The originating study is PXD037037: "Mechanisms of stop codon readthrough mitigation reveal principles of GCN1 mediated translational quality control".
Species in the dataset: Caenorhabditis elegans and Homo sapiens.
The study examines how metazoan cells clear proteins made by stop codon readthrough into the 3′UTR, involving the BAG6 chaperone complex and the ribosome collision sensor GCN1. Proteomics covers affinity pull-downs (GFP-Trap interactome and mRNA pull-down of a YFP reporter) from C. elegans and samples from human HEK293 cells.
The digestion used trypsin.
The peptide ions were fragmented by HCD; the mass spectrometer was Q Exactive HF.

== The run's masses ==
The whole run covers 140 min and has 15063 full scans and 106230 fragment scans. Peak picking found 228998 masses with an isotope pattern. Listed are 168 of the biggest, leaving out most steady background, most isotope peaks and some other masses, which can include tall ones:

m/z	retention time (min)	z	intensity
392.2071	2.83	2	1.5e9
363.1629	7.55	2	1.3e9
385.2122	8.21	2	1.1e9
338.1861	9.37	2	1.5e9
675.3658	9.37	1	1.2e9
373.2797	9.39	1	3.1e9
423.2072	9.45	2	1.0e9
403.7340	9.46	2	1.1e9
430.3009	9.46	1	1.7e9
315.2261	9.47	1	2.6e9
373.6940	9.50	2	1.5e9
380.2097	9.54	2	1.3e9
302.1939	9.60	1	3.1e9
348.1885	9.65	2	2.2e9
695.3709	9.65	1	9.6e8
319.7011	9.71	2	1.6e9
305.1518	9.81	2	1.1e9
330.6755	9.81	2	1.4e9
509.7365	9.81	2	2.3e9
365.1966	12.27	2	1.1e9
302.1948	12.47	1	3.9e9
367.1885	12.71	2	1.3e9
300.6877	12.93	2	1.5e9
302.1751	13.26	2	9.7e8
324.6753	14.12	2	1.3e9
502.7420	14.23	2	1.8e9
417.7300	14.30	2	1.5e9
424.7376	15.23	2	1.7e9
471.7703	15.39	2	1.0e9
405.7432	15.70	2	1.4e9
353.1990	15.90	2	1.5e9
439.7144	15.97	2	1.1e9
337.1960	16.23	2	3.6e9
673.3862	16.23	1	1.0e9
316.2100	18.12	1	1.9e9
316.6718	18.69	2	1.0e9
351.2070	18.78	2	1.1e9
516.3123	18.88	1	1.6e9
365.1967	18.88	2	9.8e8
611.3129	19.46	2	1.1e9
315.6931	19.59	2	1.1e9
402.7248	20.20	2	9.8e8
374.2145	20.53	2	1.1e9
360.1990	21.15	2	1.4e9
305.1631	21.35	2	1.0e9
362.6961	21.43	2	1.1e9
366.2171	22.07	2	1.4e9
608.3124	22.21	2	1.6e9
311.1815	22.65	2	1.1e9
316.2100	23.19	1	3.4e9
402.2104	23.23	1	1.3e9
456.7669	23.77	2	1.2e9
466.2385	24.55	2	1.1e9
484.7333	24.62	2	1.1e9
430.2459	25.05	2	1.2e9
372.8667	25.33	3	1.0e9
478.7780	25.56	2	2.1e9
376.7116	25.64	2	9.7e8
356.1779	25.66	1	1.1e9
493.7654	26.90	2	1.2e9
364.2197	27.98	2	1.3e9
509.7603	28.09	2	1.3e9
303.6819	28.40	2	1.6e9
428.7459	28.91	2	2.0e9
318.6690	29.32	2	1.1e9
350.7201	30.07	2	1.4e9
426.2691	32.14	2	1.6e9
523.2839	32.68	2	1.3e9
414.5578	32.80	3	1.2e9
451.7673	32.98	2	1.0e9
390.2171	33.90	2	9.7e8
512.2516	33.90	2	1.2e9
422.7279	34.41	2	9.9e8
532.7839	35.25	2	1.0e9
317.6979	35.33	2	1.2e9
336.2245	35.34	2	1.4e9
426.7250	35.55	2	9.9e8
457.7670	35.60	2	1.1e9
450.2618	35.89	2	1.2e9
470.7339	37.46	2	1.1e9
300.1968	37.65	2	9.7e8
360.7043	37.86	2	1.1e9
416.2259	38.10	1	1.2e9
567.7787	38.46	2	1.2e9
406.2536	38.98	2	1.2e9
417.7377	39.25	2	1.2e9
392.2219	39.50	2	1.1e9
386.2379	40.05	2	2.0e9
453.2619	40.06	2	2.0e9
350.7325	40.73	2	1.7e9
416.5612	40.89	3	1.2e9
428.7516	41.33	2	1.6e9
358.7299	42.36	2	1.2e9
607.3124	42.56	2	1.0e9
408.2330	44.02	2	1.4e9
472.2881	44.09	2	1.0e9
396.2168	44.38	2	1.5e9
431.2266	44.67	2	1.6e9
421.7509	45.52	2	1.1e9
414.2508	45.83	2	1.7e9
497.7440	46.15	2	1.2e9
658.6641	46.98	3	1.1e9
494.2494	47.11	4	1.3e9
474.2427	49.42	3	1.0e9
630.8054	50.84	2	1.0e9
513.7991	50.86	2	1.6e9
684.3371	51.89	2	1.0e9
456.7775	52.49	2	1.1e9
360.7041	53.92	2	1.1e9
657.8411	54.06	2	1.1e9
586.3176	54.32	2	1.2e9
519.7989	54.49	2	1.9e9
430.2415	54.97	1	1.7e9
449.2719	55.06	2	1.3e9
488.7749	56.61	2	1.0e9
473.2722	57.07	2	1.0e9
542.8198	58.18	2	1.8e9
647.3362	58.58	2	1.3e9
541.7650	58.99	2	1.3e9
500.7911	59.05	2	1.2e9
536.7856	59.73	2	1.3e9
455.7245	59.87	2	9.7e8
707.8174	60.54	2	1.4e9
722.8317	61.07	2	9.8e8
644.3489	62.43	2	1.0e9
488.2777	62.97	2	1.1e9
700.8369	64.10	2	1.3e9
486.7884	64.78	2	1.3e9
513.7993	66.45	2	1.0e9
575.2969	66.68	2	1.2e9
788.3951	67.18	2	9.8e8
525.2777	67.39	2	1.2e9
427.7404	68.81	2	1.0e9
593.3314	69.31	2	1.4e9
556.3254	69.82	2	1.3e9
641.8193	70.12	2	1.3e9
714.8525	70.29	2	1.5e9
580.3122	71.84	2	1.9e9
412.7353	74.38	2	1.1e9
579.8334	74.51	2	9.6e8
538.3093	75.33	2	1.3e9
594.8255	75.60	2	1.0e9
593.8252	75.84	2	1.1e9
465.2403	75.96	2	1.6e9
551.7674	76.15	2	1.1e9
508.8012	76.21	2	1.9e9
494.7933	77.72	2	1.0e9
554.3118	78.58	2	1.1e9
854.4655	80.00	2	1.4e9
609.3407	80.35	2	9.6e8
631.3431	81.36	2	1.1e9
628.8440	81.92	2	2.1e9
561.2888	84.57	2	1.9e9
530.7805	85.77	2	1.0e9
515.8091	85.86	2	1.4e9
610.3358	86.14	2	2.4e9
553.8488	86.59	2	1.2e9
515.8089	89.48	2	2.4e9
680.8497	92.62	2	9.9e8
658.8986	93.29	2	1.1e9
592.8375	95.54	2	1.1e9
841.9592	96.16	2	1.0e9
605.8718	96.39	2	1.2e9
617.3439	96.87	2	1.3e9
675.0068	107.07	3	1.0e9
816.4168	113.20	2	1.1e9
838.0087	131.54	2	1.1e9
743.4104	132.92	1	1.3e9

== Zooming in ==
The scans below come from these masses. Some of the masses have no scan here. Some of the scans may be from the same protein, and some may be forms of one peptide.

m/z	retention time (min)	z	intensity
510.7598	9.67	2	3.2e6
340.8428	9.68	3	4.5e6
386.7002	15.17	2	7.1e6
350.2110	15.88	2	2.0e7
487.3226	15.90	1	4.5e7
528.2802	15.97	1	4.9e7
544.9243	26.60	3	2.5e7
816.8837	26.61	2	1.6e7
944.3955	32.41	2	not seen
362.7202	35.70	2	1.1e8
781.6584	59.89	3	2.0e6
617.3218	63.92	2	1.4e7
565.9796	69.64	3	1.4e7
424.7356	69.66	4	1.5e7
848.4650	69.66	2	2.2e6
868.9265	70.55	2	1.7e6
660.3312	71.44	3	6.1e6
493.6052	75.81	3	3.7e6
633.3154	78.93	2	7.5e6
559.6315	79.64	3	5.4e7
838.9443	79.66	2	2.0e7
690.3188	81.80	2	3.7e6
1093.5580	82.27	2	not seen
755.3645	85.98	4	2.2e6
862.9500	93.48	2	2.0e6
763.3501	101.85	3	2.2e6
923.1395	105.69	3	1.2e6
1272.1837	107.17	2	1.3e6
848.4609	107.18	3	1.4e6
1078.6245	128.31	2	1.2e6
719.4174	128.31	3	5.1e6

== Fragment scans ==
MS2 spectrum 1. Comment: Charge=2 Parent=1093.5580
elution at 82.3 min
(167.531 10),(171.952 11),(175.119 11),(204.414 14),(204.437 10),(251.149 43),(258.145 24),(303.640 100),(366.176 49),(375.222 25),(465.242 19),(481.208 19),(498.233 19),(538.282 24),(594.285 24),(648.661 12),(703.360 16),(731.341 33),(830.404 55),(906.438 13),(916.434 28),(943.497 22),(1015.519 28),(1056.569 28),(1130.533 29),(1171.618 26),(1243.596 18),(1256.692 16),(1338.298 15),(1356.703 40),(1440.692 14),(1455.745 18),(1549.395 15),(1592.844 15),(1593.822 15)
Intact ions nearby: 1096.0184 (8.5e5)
Best candidate: LHDVEHVLIDVGTGYYVEK
Certainty: very strong, 99%
Assigned peaks:
b2	251.149
y2-H2O	258.145
b3	366.176
y3	375.222
b4	465.242
y4	538.282
b5	594.285
b6	731.341
b7	830.404
b16++	906.438
y8	916.434
b8	943.497
y9	1015.519
b9	1056.569
y10	1130.533
b10	1171.618
y11	1243.596
y12	1356.703
y13	1455.745
y14	1592.844

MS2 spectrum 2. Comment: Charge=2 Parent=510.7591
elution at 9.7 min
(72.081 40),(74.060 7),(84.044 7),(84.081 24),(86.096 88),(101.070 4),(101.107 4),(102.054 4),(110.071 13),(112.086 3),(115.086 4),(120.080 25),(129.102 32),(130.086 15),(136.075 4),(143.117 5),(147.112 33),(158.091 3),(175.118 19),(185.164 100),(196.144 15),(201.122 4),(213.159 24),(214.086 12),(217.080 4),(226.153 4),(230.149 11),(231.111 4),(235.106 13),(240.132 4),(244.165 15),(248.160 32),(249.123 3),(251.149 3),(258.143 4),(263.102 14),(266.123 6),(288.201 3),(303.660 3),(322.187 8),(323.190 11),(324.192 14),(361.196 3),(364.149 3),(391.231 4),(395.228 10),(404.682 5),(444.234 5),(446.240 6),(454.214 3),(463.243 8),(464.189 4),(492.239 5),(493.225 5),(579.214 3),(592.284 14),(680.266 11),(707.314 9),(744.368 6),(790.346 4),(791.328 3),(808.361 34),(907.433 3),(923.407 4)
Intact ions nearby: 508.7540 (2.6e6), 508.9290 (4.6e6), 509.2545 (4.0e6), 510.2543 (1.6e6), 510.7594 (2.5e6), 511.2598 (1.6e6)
Best candidate: LVTDEC(+57.02)RK
Certainty: very strong, 99%
Assigned peaks:
immonium V	72.081
immonium T	74.060
immonium E-H2O	84.044
immonium K-NH3	84.081
immonium L/I	86.096
immonium K	101.107
immonium E	102.054
immonium R-NH3	112.086
y1-H2O	129.102
y1-NH3	130.086
y1	147.112
a2	185.164
internal VT	201.122
b2	213.159
internal TD	217.080
y6++	404.682
y7++	454.214
y3	463.243
y4	592.284
y5	707.314
y6-H2O	790.346
y6-NH3	791.328
y6	808.361
y7	907.433

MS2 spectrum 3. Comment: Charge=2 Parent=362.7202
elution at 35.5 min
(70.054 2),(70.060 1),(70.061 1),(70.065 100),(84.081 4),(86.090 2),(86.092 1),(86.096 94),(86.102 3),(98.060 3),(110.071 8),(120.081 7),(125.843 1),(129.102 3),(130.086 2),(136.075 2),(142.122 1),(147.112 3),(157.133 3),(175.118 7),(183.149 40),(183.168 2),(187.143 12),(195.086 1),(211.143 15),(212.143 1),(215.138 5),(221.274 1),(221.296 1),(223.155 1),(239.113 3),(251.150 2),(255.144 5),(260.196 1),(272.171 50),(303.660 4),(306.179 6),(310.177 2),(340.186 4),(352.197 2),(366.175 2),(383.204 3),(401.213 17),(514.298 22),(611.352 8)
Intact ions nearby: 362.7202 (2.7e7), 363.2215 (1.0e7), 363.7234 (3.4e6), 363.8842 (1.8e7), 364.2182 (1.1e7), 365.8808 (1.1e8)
Best candidate: not identified

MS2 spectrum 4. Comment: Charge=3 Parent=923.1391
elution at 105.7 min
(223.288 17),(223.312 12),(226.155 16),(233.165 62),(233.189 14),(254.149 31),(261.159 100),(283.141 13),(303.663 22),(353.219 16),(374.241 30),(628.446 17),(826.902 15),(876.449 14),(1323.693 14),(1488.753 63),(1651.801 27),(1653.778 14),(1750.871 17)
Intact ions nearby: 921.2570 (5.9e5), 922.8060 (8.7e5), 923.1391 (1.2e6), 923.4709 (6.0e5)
Best candidate: not identified

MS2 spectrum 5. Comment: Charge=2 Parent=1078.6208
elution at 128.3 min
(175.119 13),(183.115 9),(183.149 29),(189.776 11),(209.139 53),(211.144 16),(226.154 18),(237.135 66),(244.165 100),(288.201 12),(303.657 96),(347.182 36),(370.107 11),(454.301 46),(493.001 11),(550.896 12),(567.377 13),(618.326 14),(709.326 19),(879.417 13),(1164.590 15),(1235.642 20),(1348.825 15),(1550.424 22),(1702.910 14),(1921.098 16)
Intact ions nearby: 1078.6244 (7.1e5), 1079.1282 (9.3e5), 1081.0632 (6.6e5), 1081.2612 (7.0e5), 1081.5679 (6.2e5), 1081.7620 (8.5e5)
Best candidate: HVQQTDVAATLAIALGLPIPK
Certainty: strong, 90%
Assigned peaks:
internal LP-CO	183.149
a2	209.139
internal LP	211.144
y2-H2O	226.154
b2	237.135
y2	244.165
b3-H2O	347.182
y4	454.301
y5	567.377
b12++	618.326
b6	709.326
b8	879.417
b11	1164.590
b12	1235.642

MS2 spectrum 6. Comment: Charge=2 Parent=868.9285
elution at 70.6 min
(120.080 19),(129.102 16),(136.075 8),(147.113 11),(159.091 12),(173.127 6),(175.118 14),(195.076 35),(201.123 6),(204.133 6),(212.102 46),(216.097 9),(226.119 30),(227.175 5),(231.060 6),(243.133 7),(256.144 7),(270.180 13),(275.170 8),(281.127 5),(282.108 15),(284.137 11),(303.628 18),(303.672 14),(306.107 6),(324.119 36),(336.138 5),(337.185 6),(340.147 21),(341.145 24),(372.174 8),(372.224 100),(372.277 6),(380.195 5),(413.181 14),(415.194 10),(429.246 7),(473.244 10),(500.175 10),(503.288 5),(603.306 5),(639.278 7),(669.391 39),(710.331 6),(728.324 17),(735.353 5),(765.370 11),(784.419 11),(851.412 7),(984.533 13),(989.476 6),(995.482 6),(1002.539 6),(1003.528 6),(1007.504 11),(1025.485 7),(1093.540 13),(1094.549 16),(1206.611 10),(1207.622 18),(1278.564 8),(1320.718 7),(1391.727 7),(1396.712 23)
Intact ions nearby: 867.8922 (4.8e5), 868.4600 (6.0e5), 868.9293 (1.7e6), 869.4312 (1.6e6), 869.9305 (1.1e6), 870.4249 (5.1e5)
Best candidate: NPEPWETVDPTVPQK
Certainty: very strong, 99%
Assigned peaks:
y1-H2O	129.102
y1	147.113
immonium W	159.091
internal TV-CO	173.127
b2-NH3	195.076
internal TV	201.123
b2	212.102
internal PQ	226.119
internal PW-CO	256.144
y2	275.170
internal PW	284.137
b3-NH3	324.119
b3	341.145
y3	372.224
internal EPW	413.181
internal PEPWE	639.278
y6	669.391
internal PWETVD	728.324
y7	784.419
y9	984.533
y12	1396.712

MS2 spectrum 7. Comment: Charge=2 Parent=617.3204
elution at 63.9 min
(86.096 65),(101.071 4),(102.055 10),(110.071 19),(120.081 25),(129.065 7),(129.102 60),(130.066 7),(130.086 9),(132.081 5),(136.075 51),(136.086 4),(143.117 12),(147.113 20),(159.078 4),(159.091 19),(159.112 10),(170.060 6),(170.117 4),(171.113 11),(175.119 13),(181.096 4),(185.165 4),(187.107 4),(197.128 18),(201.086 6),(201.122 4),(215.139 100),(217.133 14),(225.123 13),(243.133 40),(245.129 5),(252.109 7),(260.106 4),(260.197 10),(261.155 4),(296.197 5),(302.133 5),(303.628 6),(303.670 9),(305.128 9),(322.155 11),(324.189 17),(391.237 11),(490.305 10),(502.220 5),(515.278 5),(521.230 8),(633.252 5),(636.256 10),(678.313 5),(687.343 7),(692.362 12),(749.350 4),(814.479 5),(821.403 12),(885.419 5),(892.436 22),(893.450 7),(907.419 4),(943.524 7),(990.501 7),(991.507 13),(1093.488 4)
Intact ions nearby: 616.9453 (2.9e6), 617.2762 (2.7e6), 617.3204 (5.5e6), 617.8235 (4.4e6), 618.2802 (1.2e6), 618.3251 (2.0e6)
Best candidate: EIVAESDVMLK
Certainty: very strong, 99%
Assigned peaks:
immonium L/I	86.096
a1	102.055
y1-H2O	129.102
y1-NH3	130.086
internal VA-CO	143.117
y1	147.113
internal VA	171.113
internal AE	201.086
a2	215.139
b2-H2O	225.123
b2	243.133
y2	260.197
internal SDV	302.133
b3-H2O	324.189
y3	391.237
y4	490.305
y6	692.362
y7	821.403
y8	892.436
y9	991.507

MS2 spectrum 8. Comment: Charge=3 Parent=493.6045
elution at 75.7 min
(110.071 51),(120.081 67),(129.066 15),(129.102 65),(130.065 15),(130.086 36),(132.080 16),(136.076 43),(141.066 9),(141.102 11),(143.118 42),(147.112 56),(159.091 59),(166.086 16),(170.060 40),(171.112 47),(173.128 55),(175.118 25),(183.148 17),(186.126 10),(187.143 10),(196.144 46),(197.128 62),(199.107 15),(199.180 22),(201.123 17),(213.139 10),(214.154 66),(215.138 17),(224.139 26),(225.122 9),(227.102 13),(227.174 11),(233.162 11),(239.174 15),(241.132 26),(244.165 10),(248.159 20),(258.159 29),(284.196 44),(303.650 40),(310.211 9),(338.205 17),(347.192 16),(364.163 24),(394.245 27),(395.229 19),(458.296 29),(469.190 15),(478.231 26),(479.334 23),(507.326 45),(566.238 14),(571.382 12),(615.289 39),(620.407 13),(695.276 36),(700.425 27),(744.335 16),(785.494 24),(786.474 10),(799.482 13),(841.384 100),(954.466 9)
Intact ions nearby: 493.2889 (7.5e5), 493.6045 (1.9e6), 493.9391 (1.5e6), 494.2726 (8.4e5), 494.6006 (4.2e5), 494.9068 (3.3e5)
Best candidate: QLLGLLPEHMAEK
Certainty: very strong, 99%
Assigned peaks:
immonium H	110.071
y1-H2O	129.102
y1-NH3	130.086
y1	147.112
a2	214.154
b2-H2O	224.139
b2-NH3	225.122
internal LLG	284.196
b3-NH3	338.205
y3	347.192
internal PEH	364.163
b4-H2O	394.245
b4-NH3	395.229
y4	478.231
b5-H2O	507.326
internal PEHMA	566.238
y5	615.289
b6-H2O	620.407
internal PEHMAE	695.276
y6	744.335
y7	841.384
y8	954.466

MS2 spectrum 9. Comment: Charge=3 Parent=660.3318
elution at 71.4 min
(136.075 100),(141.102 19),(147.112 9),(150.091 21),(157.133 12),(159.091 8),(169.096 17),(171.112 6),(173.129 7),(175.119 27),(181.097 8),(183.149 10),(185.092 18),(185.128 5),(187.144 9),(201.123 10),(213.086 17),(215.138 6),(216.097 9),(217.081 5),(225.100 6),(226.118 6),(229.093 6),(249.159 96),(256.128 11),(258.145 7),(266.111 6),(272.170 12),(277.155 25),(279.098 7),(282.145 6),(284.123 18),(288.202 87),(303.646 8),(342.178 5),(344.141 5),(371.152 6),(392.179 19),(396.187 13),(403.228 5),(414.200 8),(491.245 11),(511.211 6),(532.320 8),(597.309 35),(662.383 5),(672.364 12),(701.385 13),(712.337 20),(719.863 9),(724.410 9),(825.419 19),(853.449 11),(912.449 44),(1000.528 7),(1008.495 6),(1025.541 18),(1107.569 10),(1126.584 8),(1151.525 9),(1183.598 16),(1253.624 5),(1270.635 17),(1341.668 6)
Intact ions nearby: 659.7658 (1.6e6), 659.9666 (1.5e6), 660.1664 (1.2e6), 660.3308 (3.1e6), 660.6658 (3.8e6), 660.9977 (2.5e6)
Best candidate: no peptide assigned

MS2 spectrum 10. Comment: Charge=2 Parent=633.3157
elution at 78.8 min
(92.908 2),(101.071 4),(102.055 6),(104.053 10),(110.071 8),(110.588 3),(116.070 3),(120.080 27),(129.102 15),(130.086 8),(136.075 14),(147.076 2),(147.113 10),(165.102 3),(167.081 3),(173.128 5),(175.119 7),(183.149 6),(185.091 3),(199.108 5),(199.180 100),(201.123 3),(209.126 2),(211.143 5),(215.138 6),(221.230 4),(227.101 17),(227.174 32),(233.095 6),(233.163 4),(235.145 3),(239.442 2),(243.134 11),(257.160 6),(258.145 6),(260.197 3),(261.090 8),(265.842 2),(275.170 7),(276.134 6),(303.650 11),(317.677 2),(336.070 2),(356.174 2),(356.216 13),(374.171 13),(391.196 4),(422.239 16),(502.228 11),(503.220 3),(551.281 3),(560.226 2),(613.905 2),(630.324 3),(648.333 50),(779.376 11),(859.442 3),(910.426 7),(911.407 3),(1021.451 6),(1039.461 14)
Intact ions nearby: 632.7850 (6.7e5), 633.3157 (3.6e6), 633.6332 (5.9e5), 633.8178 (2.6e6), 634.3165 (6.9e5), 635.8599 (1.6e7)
Best candidate: IIEMMPEFQK
Certainty: very strong, 99%
Assigned peaks:
immonium Q	101.071
immonium E	102.055
immonium M	104.053
immonium F	120.080
y1-H2O	129.102
y1-NH3	130.086
y1	147.113
internal PE-CO	199.108
a2	199.180
internal IE-CO	215.138
internal PE	227.101
b2	227.174
internal EM-CO	233.095
internal IE	243.134
y2-H2O	257.160
y2-NH3	258.145
internal EM	261.090
y2	275.170
internal FQ	276.134
b3	356.216
internal IEM	374.171
y3	422.239
internal PEFQ	502.228
y4	551.281
y5-H2O	630.324
y5	648.333
y6	779.376
y7	910.426
y8-H2O	1021.451
y8	1039.461

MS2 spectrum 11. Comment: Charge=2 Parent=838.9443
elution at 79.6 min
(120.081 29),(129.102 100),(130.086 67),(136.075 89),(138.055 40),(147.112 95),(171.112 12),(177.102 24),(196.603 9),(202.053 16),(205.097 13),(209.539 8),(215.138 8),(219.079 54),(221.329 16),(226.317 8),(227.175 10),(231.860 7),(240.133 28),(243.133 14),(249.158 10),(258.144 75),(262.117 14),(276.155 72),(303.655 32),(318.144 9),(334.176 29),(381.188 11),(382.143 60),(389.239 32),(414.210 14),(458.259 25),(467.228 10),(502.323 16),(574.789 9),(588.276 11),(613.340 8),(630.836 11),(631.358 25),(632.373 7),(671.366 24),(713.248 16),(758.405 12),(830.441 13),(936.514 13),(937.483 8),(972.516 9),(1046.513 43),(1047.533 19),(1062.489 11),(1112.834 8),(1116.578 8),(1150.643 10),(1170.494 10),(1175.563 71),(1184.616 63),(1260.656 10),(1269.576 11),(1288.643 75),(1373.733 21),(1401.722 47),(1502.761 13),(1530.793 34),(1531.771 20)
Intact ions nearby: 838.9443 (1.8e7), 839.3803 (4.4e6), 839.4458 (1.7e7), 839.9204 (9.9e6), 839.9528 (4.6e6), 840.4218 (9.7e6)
Best candidate: IGYLNDRVDELLEK
Certainty: very strong, 99%
Assigned peaks:
y1-H2O	129.102
y1-NH3	130.086
immonium Y	136.075
y1	147.112
b2	171.112
internal EL-CO	215.138
internal LL	227.175
internal EL	243.133
y2-H2O	258.144
y2	276.155
b3	334.176
y3	389.239
y4	502.323
y5	631.358
parent-NH3++	830.441
b9	1046.513
y9	1116.578
b10	1175.563
a11	1260.656
b11	1288.643
a12	1373.733
b12	1401.722
b13	1530.793
Probably mixed in: AM(+15.99)YLPDTLSPADQLK, 2+, precursor 839.92. Ions: b2 219.079, b3 382.143, y6 671.366, y7 758.405, y11 1184.616

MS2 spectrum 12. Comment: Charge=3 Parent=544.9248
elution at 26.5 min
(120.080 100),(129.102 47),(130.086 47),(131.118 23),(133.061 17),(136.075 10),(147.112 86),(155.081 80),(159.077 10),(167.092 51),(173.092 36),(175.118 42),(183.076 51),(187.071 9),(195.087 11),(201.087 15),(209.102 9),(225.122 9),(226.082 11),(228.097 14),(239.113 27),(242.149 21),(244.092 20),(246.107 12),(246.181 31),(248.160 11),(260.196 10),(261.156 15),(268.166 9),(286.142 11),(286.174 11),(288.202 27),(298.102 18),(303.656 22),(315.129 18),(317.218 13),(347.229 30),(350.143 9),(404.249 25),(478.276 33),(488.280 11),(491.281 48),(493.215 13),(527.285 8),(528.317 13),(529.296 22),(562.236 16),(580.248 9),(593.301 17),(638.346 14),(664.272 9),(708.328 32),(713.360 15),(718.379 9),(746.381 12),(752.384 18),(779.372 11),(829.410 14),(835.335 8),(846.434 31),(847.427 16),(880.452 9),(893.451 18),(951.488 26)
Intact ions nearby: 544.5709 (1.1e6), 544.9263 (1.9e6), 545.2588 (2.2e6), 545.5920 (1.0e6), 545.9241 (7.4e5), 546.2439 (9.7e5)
Best candidate: EADQTHAQNFSSAVK
Certainty: very strong, 99%
Assigned peaks:
immonium F	120.080
y1-H2O	129.102
y1-NH3	130.086
y1	147.112
a2	173.092
b2-H2O	183.076
b2	201.087
internal SSA-H2O	228.097
internal SSA	246.107
y2	246.181
b3-H2O	298.102
internal ADQ	315.129
y3	317.218
y4	404.249
y5	491.281
y6	638.346
b6-H2O	664.272
y13-NH3++	708.328
y7	752.384
y8	880.452
y9	951.488

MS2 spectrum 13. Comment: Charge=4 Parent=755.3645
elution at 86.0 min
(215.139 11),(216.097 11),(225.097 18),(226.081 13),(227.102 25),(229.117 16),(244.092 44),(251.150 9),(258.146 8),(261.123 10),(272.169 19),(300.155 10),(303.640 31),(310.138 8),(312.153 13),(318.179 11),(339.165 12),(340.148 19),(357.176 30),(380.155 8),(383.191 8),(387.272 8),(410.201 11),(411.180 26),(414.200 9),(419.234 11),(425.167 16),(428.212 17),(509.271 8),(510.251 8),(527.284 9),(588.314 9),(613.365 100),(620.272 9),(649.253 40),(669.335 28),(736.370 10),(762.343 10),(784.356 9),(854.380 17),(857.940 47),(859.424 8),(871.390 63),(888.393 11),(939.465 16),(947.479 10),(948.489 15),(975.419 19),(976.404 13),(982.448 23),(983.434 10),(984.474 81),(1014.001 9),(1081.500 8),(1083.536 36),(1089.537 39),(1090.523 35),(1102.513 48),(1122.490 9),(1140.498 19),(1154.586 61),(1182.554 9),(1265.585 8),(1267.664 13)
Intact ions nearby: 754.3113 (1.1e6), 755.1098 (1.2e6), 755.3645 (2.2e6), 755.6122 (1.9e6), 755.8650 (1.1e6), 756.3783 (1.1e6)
Best candidate: HSPPDDLGSSFYPELGPYSSRDPEVLR selected as M+1
Certainty: strong, 90%
Assigned peaks:
b2	225.097
internal LGS	258.146
internal ELG	300.155
internal PPD	310.138
y3	387.272
internal PPDD	425.167
y5	613.365
b6	649.253
y13-NH3++	736.370
b7	762.343
y15++	857.940
b9-H2O	888.393
y16++	939.465
b10-H2O	975.419
b11-H2O	1122.490
b11	1140.498

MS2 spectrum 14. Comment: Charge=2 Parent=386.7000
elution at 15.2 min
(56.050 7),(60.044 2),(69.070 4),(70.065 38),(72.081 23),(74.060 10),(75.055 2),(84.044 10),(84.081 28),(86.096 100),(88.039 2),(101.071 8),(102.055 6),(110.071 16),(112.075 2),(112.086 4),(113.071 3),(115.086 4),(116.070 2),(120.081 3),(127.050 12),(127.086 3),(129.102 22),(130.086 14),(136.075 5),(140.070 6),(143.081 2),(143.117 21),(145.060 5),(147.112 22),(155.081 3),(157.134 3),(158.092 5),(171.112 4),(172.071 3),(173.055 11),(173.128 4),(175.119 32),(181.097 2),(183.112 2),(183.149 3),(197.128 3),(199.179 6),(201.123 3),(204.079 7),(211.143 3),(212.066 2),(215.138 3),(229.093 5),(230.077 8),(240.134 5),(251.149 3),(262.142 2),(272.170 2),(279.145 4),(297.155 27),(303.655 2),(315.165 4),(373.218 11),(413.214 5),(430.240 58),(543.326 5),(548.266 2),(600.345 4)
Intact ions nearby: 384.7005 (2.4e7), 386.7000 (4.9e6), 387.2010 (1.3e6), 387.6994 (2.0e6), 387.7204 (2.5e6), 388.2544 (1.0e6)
Best candidate: GDGIGPTR
Certainty: very strong, 99%
Assigned peaks:
immonium P	70.065
immonium T	74.060
immonium L/I	86.096
immonium D	88.039
immonium R-NH3	112.086
internal GP-CO	127.086
internal GI-CO	143.117
a2	145.060
internal GP	155.081
y1-NH3	158.092
internal GI	171.112
b2	173.055
y1	175.119
b3-H2O	212.066
b3	230.077
y3	373.218
y4-NH3	413.214
y4	430.240
y5	543.326
y6	600.345

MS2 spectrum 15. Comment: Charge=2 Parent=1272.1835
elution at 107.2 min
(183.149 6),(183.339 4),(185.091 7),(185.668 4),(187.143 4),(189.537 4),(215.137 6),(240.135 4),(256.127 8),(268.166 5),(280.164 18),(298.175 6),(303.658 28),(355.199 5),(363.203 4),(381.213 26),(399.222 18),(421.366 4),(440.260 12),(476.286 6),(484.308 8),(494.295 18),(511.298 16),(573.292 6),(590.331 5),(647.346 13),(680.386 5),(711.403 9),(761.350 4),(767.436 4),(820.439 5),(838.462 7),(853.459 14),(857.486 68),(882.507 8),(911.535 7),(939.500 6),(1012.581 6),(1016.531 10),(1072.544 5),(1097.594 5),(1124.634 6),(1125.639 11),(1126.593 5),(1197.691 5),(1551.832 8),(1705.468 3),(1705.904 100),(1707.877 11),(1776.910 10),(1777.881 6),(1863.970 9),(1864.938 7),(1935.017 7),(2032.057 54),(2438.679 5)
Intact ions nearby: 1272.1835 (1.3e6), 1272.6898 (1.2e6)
Best candidate: PSLTLPASAPGPEEALTTVTVAPAPR
Certainty: very strong, 99%
Assigned peaks:
b2	185.091
internal LT-CO	187.143
internal LT	215.137
internal APA	240.135
internal PAS	256.127
internal VAP	268.166
b3-H2O	280.164
b3	298.175
b4-H2O	381.213
b4	399.222
y4	440.260
b5-H2O	494.295
y5	511.298
b7	680.386
y7	711.403
b8	767.436
b9	838.462
y17++	853.459
y9	911.535
y10	1012.581
y21++	1016.531
y15	1551.832
y17	1705.904
y19	1863.970
y20	1935.017
y21	2032.057

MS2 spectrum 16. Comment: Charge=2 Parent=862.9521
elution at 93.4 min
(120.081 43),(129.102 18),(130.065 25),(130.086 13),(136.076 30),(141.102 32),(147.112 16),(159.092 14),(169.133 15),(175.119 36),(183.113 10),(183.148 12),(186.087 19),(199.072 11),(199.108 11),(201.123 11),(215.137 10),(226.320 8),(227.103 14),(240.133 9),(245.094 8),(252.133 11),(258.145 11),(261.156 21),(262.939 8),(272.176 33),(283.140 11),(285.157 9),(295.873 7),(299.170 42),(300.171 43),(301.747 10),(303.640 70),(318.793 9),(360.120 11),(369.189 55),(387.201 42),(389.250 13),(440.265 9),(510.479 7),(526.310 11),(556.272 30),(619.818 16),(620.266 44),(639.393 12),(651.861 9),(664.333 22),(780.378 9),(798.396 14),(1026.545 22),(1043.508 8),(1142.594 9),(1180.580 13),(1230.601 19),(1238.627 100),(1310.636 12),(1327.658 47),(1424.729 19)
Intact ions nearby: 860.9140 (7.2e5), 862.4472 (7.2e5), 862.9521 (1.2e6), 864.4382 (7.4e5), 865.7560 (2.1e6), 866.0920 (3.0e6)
Best candidate: unknown

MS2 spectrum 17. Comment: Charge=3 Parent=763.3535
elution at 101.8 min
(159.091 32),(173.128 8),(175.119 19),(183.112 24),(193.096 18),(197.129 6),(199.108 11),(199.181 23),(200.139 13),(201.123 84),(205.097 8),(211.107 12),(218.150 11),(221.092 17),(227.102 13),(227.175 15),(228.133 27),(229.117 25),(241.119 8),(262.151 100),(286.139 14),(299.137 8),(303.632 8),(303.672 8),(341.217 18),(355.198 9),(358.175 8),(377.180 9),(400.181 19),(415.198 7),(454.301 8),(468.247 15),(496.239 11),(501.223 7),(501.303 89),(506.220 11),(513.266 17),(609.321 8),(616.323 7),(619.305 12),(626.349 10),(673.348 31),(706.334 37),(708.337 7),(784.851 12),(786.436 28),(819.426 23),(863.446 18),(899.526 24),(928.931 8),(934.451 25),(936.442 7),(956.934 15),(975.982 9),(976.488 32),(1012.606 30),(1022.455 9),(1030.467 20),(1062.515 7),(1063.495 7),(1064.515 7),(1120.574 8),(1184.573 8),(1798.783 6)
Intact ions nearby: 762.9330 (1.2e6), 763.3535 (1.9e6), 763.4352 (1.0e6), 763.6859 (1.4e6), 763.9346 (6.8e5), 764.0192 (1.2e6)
Best candidate: unidentified

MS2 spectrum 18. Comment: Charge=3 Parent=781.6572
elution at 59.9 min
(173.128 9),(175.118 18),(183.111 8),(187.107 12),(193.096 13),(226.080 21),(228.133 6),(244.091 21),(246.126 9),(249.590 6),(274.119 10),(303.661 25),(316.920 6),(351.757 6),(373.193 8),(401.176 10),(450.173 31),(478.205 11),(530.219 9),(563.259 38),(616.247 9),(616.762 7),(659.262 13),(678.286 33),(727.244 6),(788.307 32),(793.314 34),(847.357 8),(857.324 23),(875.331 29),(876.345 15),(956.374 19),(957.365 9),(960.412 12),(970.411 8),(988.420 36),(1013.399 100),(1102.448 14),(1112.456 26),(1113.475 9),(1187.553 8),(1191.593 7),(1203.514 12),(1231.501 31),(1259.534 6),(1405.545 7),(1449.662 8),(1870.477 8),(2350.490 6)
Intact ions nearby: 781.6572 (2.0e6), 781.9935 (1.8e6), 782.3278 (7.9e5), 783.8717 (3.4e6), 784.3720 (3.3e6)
Best candidate: no reliable match

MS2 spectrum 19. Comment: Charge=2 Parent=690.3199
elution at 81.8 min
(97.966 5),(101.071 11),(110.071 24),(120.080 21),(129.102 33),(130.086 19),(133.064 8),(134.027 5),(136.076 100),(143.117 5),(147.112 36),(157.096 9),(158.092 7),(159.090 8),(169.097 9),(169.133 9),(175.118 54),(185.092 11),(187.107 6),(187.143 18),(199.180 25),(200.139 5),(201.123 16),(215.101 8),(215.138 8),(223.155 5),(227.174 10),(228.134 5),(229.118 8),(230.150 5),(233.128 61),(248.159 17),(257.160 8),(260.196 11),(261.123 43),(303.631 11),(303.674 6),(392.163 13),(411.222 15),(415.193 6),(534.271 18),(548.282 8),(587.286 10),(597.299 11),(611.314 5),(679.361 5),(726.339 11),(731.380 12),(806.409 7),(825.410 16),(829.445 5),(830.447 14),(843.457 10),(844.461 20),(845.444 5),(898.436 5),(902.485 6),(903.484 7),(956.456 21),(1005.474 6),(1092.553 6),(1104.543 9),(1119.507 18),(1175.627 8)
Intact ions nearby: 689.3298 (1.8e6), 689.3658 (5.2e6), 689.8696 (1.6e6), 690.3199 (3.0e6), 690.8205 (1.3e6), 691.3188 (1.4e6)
Best candidate: YPYMVEWYTK
Certainty: very strong, 99%
Assigned peaks:
y1-H2O	129.102
y1-NH3	130.086
immonium Y	136.076
y1	147.112
immonium W	159.090
internal VE-CO	201.123
internal VE	229.118
y2-H2O	230.150
a2	233.128
y2	248.159
b2	261.123
internal PYM	392.163
y3	411.222
internal VEW	415.193
y4	597.299
y5	726.339
y6	825.410
y7	956.456
y8	1119.507

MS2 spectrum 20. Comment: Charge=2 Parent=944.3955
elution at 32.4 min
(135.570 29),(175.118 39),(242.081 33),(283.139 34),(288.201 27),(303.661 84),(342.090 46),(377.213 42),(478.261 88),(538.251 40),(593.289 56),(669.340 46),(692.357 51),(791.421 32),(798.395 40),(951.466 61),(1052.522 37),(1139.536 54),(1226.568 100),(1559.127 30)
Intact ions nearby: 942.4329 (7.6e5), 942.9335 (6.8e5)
Best candidate: EDDSSQSSTC(+57.02)VVDTTTR
Certainty: very strong, 99%
Assigned peaks:
y1	175.118
b3-H2O	342.090
y3	377.213
y4	478.261
y5	593.289
y6	692.357
y7	791.421
y8	951.466
y9	1052.522
y10	1139.536
y11	1226.568

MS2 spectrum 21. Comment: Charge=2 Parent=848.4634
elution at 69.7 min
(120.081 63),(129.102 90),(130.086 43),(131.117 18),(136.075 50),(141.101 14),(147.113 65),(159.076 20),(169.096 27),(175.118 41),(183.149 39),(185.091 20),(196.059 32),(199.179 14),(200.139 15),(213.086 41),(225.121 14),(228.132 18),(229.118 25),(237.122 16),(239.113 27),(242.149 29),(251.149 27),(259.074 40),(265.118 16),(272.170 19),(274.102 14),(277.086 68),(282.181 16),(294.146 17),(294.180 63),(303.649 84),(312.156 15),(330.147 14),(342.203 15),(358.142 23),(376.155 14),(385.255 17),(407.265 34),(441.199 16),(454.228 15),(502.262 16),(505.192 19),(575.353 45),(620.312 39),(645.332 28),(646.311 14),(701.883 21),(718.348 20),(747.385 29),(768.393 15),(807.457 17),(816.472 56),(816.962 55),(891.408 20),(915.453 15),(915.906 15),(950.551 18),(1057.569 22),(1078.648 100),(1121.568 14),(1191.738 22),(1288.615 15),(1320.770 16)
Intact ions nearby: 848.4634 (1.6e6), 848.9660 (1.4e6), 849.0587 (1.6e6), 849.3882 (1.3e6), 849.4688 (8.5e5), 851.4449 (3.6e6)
Best candidate: EM(+15.99)VELPLRHPALFK
Certainty: very strong, 99%
Assigned peaks:
immonium F	120.081
y1-H2O	129.102
y1-NH3	130.086
y1	147.113
b2-CH4SO	213.086
b2-H2O	259.074
b2	277.086
internal PAL	282.181
y2	294.180
b3-CH4SO	312.156
internal VEL	342.203
b3-H2O	358.142
b3	376.155
y3	407.265
b4-CH4SO	441.199
b4	505.192
y5	575.353
b11++	645.332
b12++	701.883
b9-CH4SO	1057.569
y9	1078.648
b9	1121.568
y10	1191.738
y11	1320.770

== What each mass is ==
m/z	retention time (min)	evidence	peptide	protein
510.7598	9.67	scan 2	LVTDEC(+57.02)RK	NT5C3A
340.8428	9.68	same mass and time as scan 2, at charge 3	LVTDEC(+57.02)RK	NT5C3A
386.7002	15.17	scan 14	GDGIGPTR	PRRC2A
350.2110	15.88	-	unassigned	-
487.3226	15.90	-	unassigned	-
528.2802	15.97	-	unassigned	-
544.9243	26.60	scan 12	EADQTHAQNFSSAVK	TMEM201
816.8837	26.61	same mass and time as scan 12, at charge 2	EADQTHAQNFSSAVK	TMEM201
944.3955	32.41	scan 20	EDDSSQSSTC(+57.02)VVDTTTR	TMEM201
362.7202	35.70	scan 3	unassigned	-
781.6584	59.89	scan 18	unassigned	-
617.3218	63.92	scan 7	EIVAESDVMLK	NT5C3A
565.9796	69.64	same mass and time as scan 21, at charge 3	EM(+15.99)VELPLRHPALFK	VCP
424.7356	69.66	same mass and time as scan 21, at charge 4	EM(+15.99)VELPLRHPALFK	VCP
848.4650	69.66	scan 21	EM(+15.99)VELPLRHPALFK	VCP
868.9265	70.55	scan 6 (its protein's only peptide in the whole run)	NPEPWETVDPTVPQK	NMES1 (rests on one peptide)
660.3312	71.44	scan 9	unassigned	-
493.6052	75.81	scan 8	QLLGLLPEHMAEK	TMEM201
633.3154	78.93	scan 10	IIEMMPEFQK	NT5C3A
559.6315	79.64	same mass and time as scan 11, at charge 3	IGYLNDRVDELLEK	NT5C3A
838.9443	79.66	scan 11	IGYLNDRVDELLEK	NT5C3A
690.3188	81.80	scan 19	YPYMVEWYTK	NT5C3A
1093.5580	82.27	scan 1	LHDVEHVLIDVGTGYYVEK	PFDN5
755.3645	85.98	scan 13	HSPPDDLGSSFYPELGPYSSRDPEVLR selected as M+1	MANEAL
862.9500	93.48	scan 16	unassigned	-
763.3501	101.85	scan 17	unassigned	-
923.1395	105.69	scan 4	unassigned	-
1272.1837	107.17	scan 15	PSLTLPASAPGPEEALTTVTVAPAPR	PRRC2A
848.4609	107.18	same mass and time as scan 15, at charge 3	PSLTLPASAPGPEEALTTVTVAPAPR	PRRC2A
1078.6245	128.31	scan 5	HVQQTDVAATLAIALGLPIPK	PIGG
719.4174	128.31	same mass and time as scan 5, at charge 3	HVQQTDVAATLAIALGLPIPK	PIGG

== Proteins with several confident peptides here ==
- Scans 2, 7, 10, 11 and 19: 5 peptides of Cytosolic 5'-nucleotidase 3A (NT5C3A, Q9H0P0, Homo sapiens). These scans cover residues 48-57, 115-122, 146-155, 172-182 and 297-310 of its 336 residues.
- Scans 8, 12 and 20: 3 peptides of Transmembrane protein 201 (TMEM201, Q5SNT2, Homo sapiens). These scans cover residues 195-209, 273-285 and 608-624 of its 666 residues.
- Scans 14 and 15: 2 peptides of Protein PRRC2A (PRRC2A, P48634, Homo sapiens). These scans cover residues 620-627 and 1275-1300 of its 2157 residues.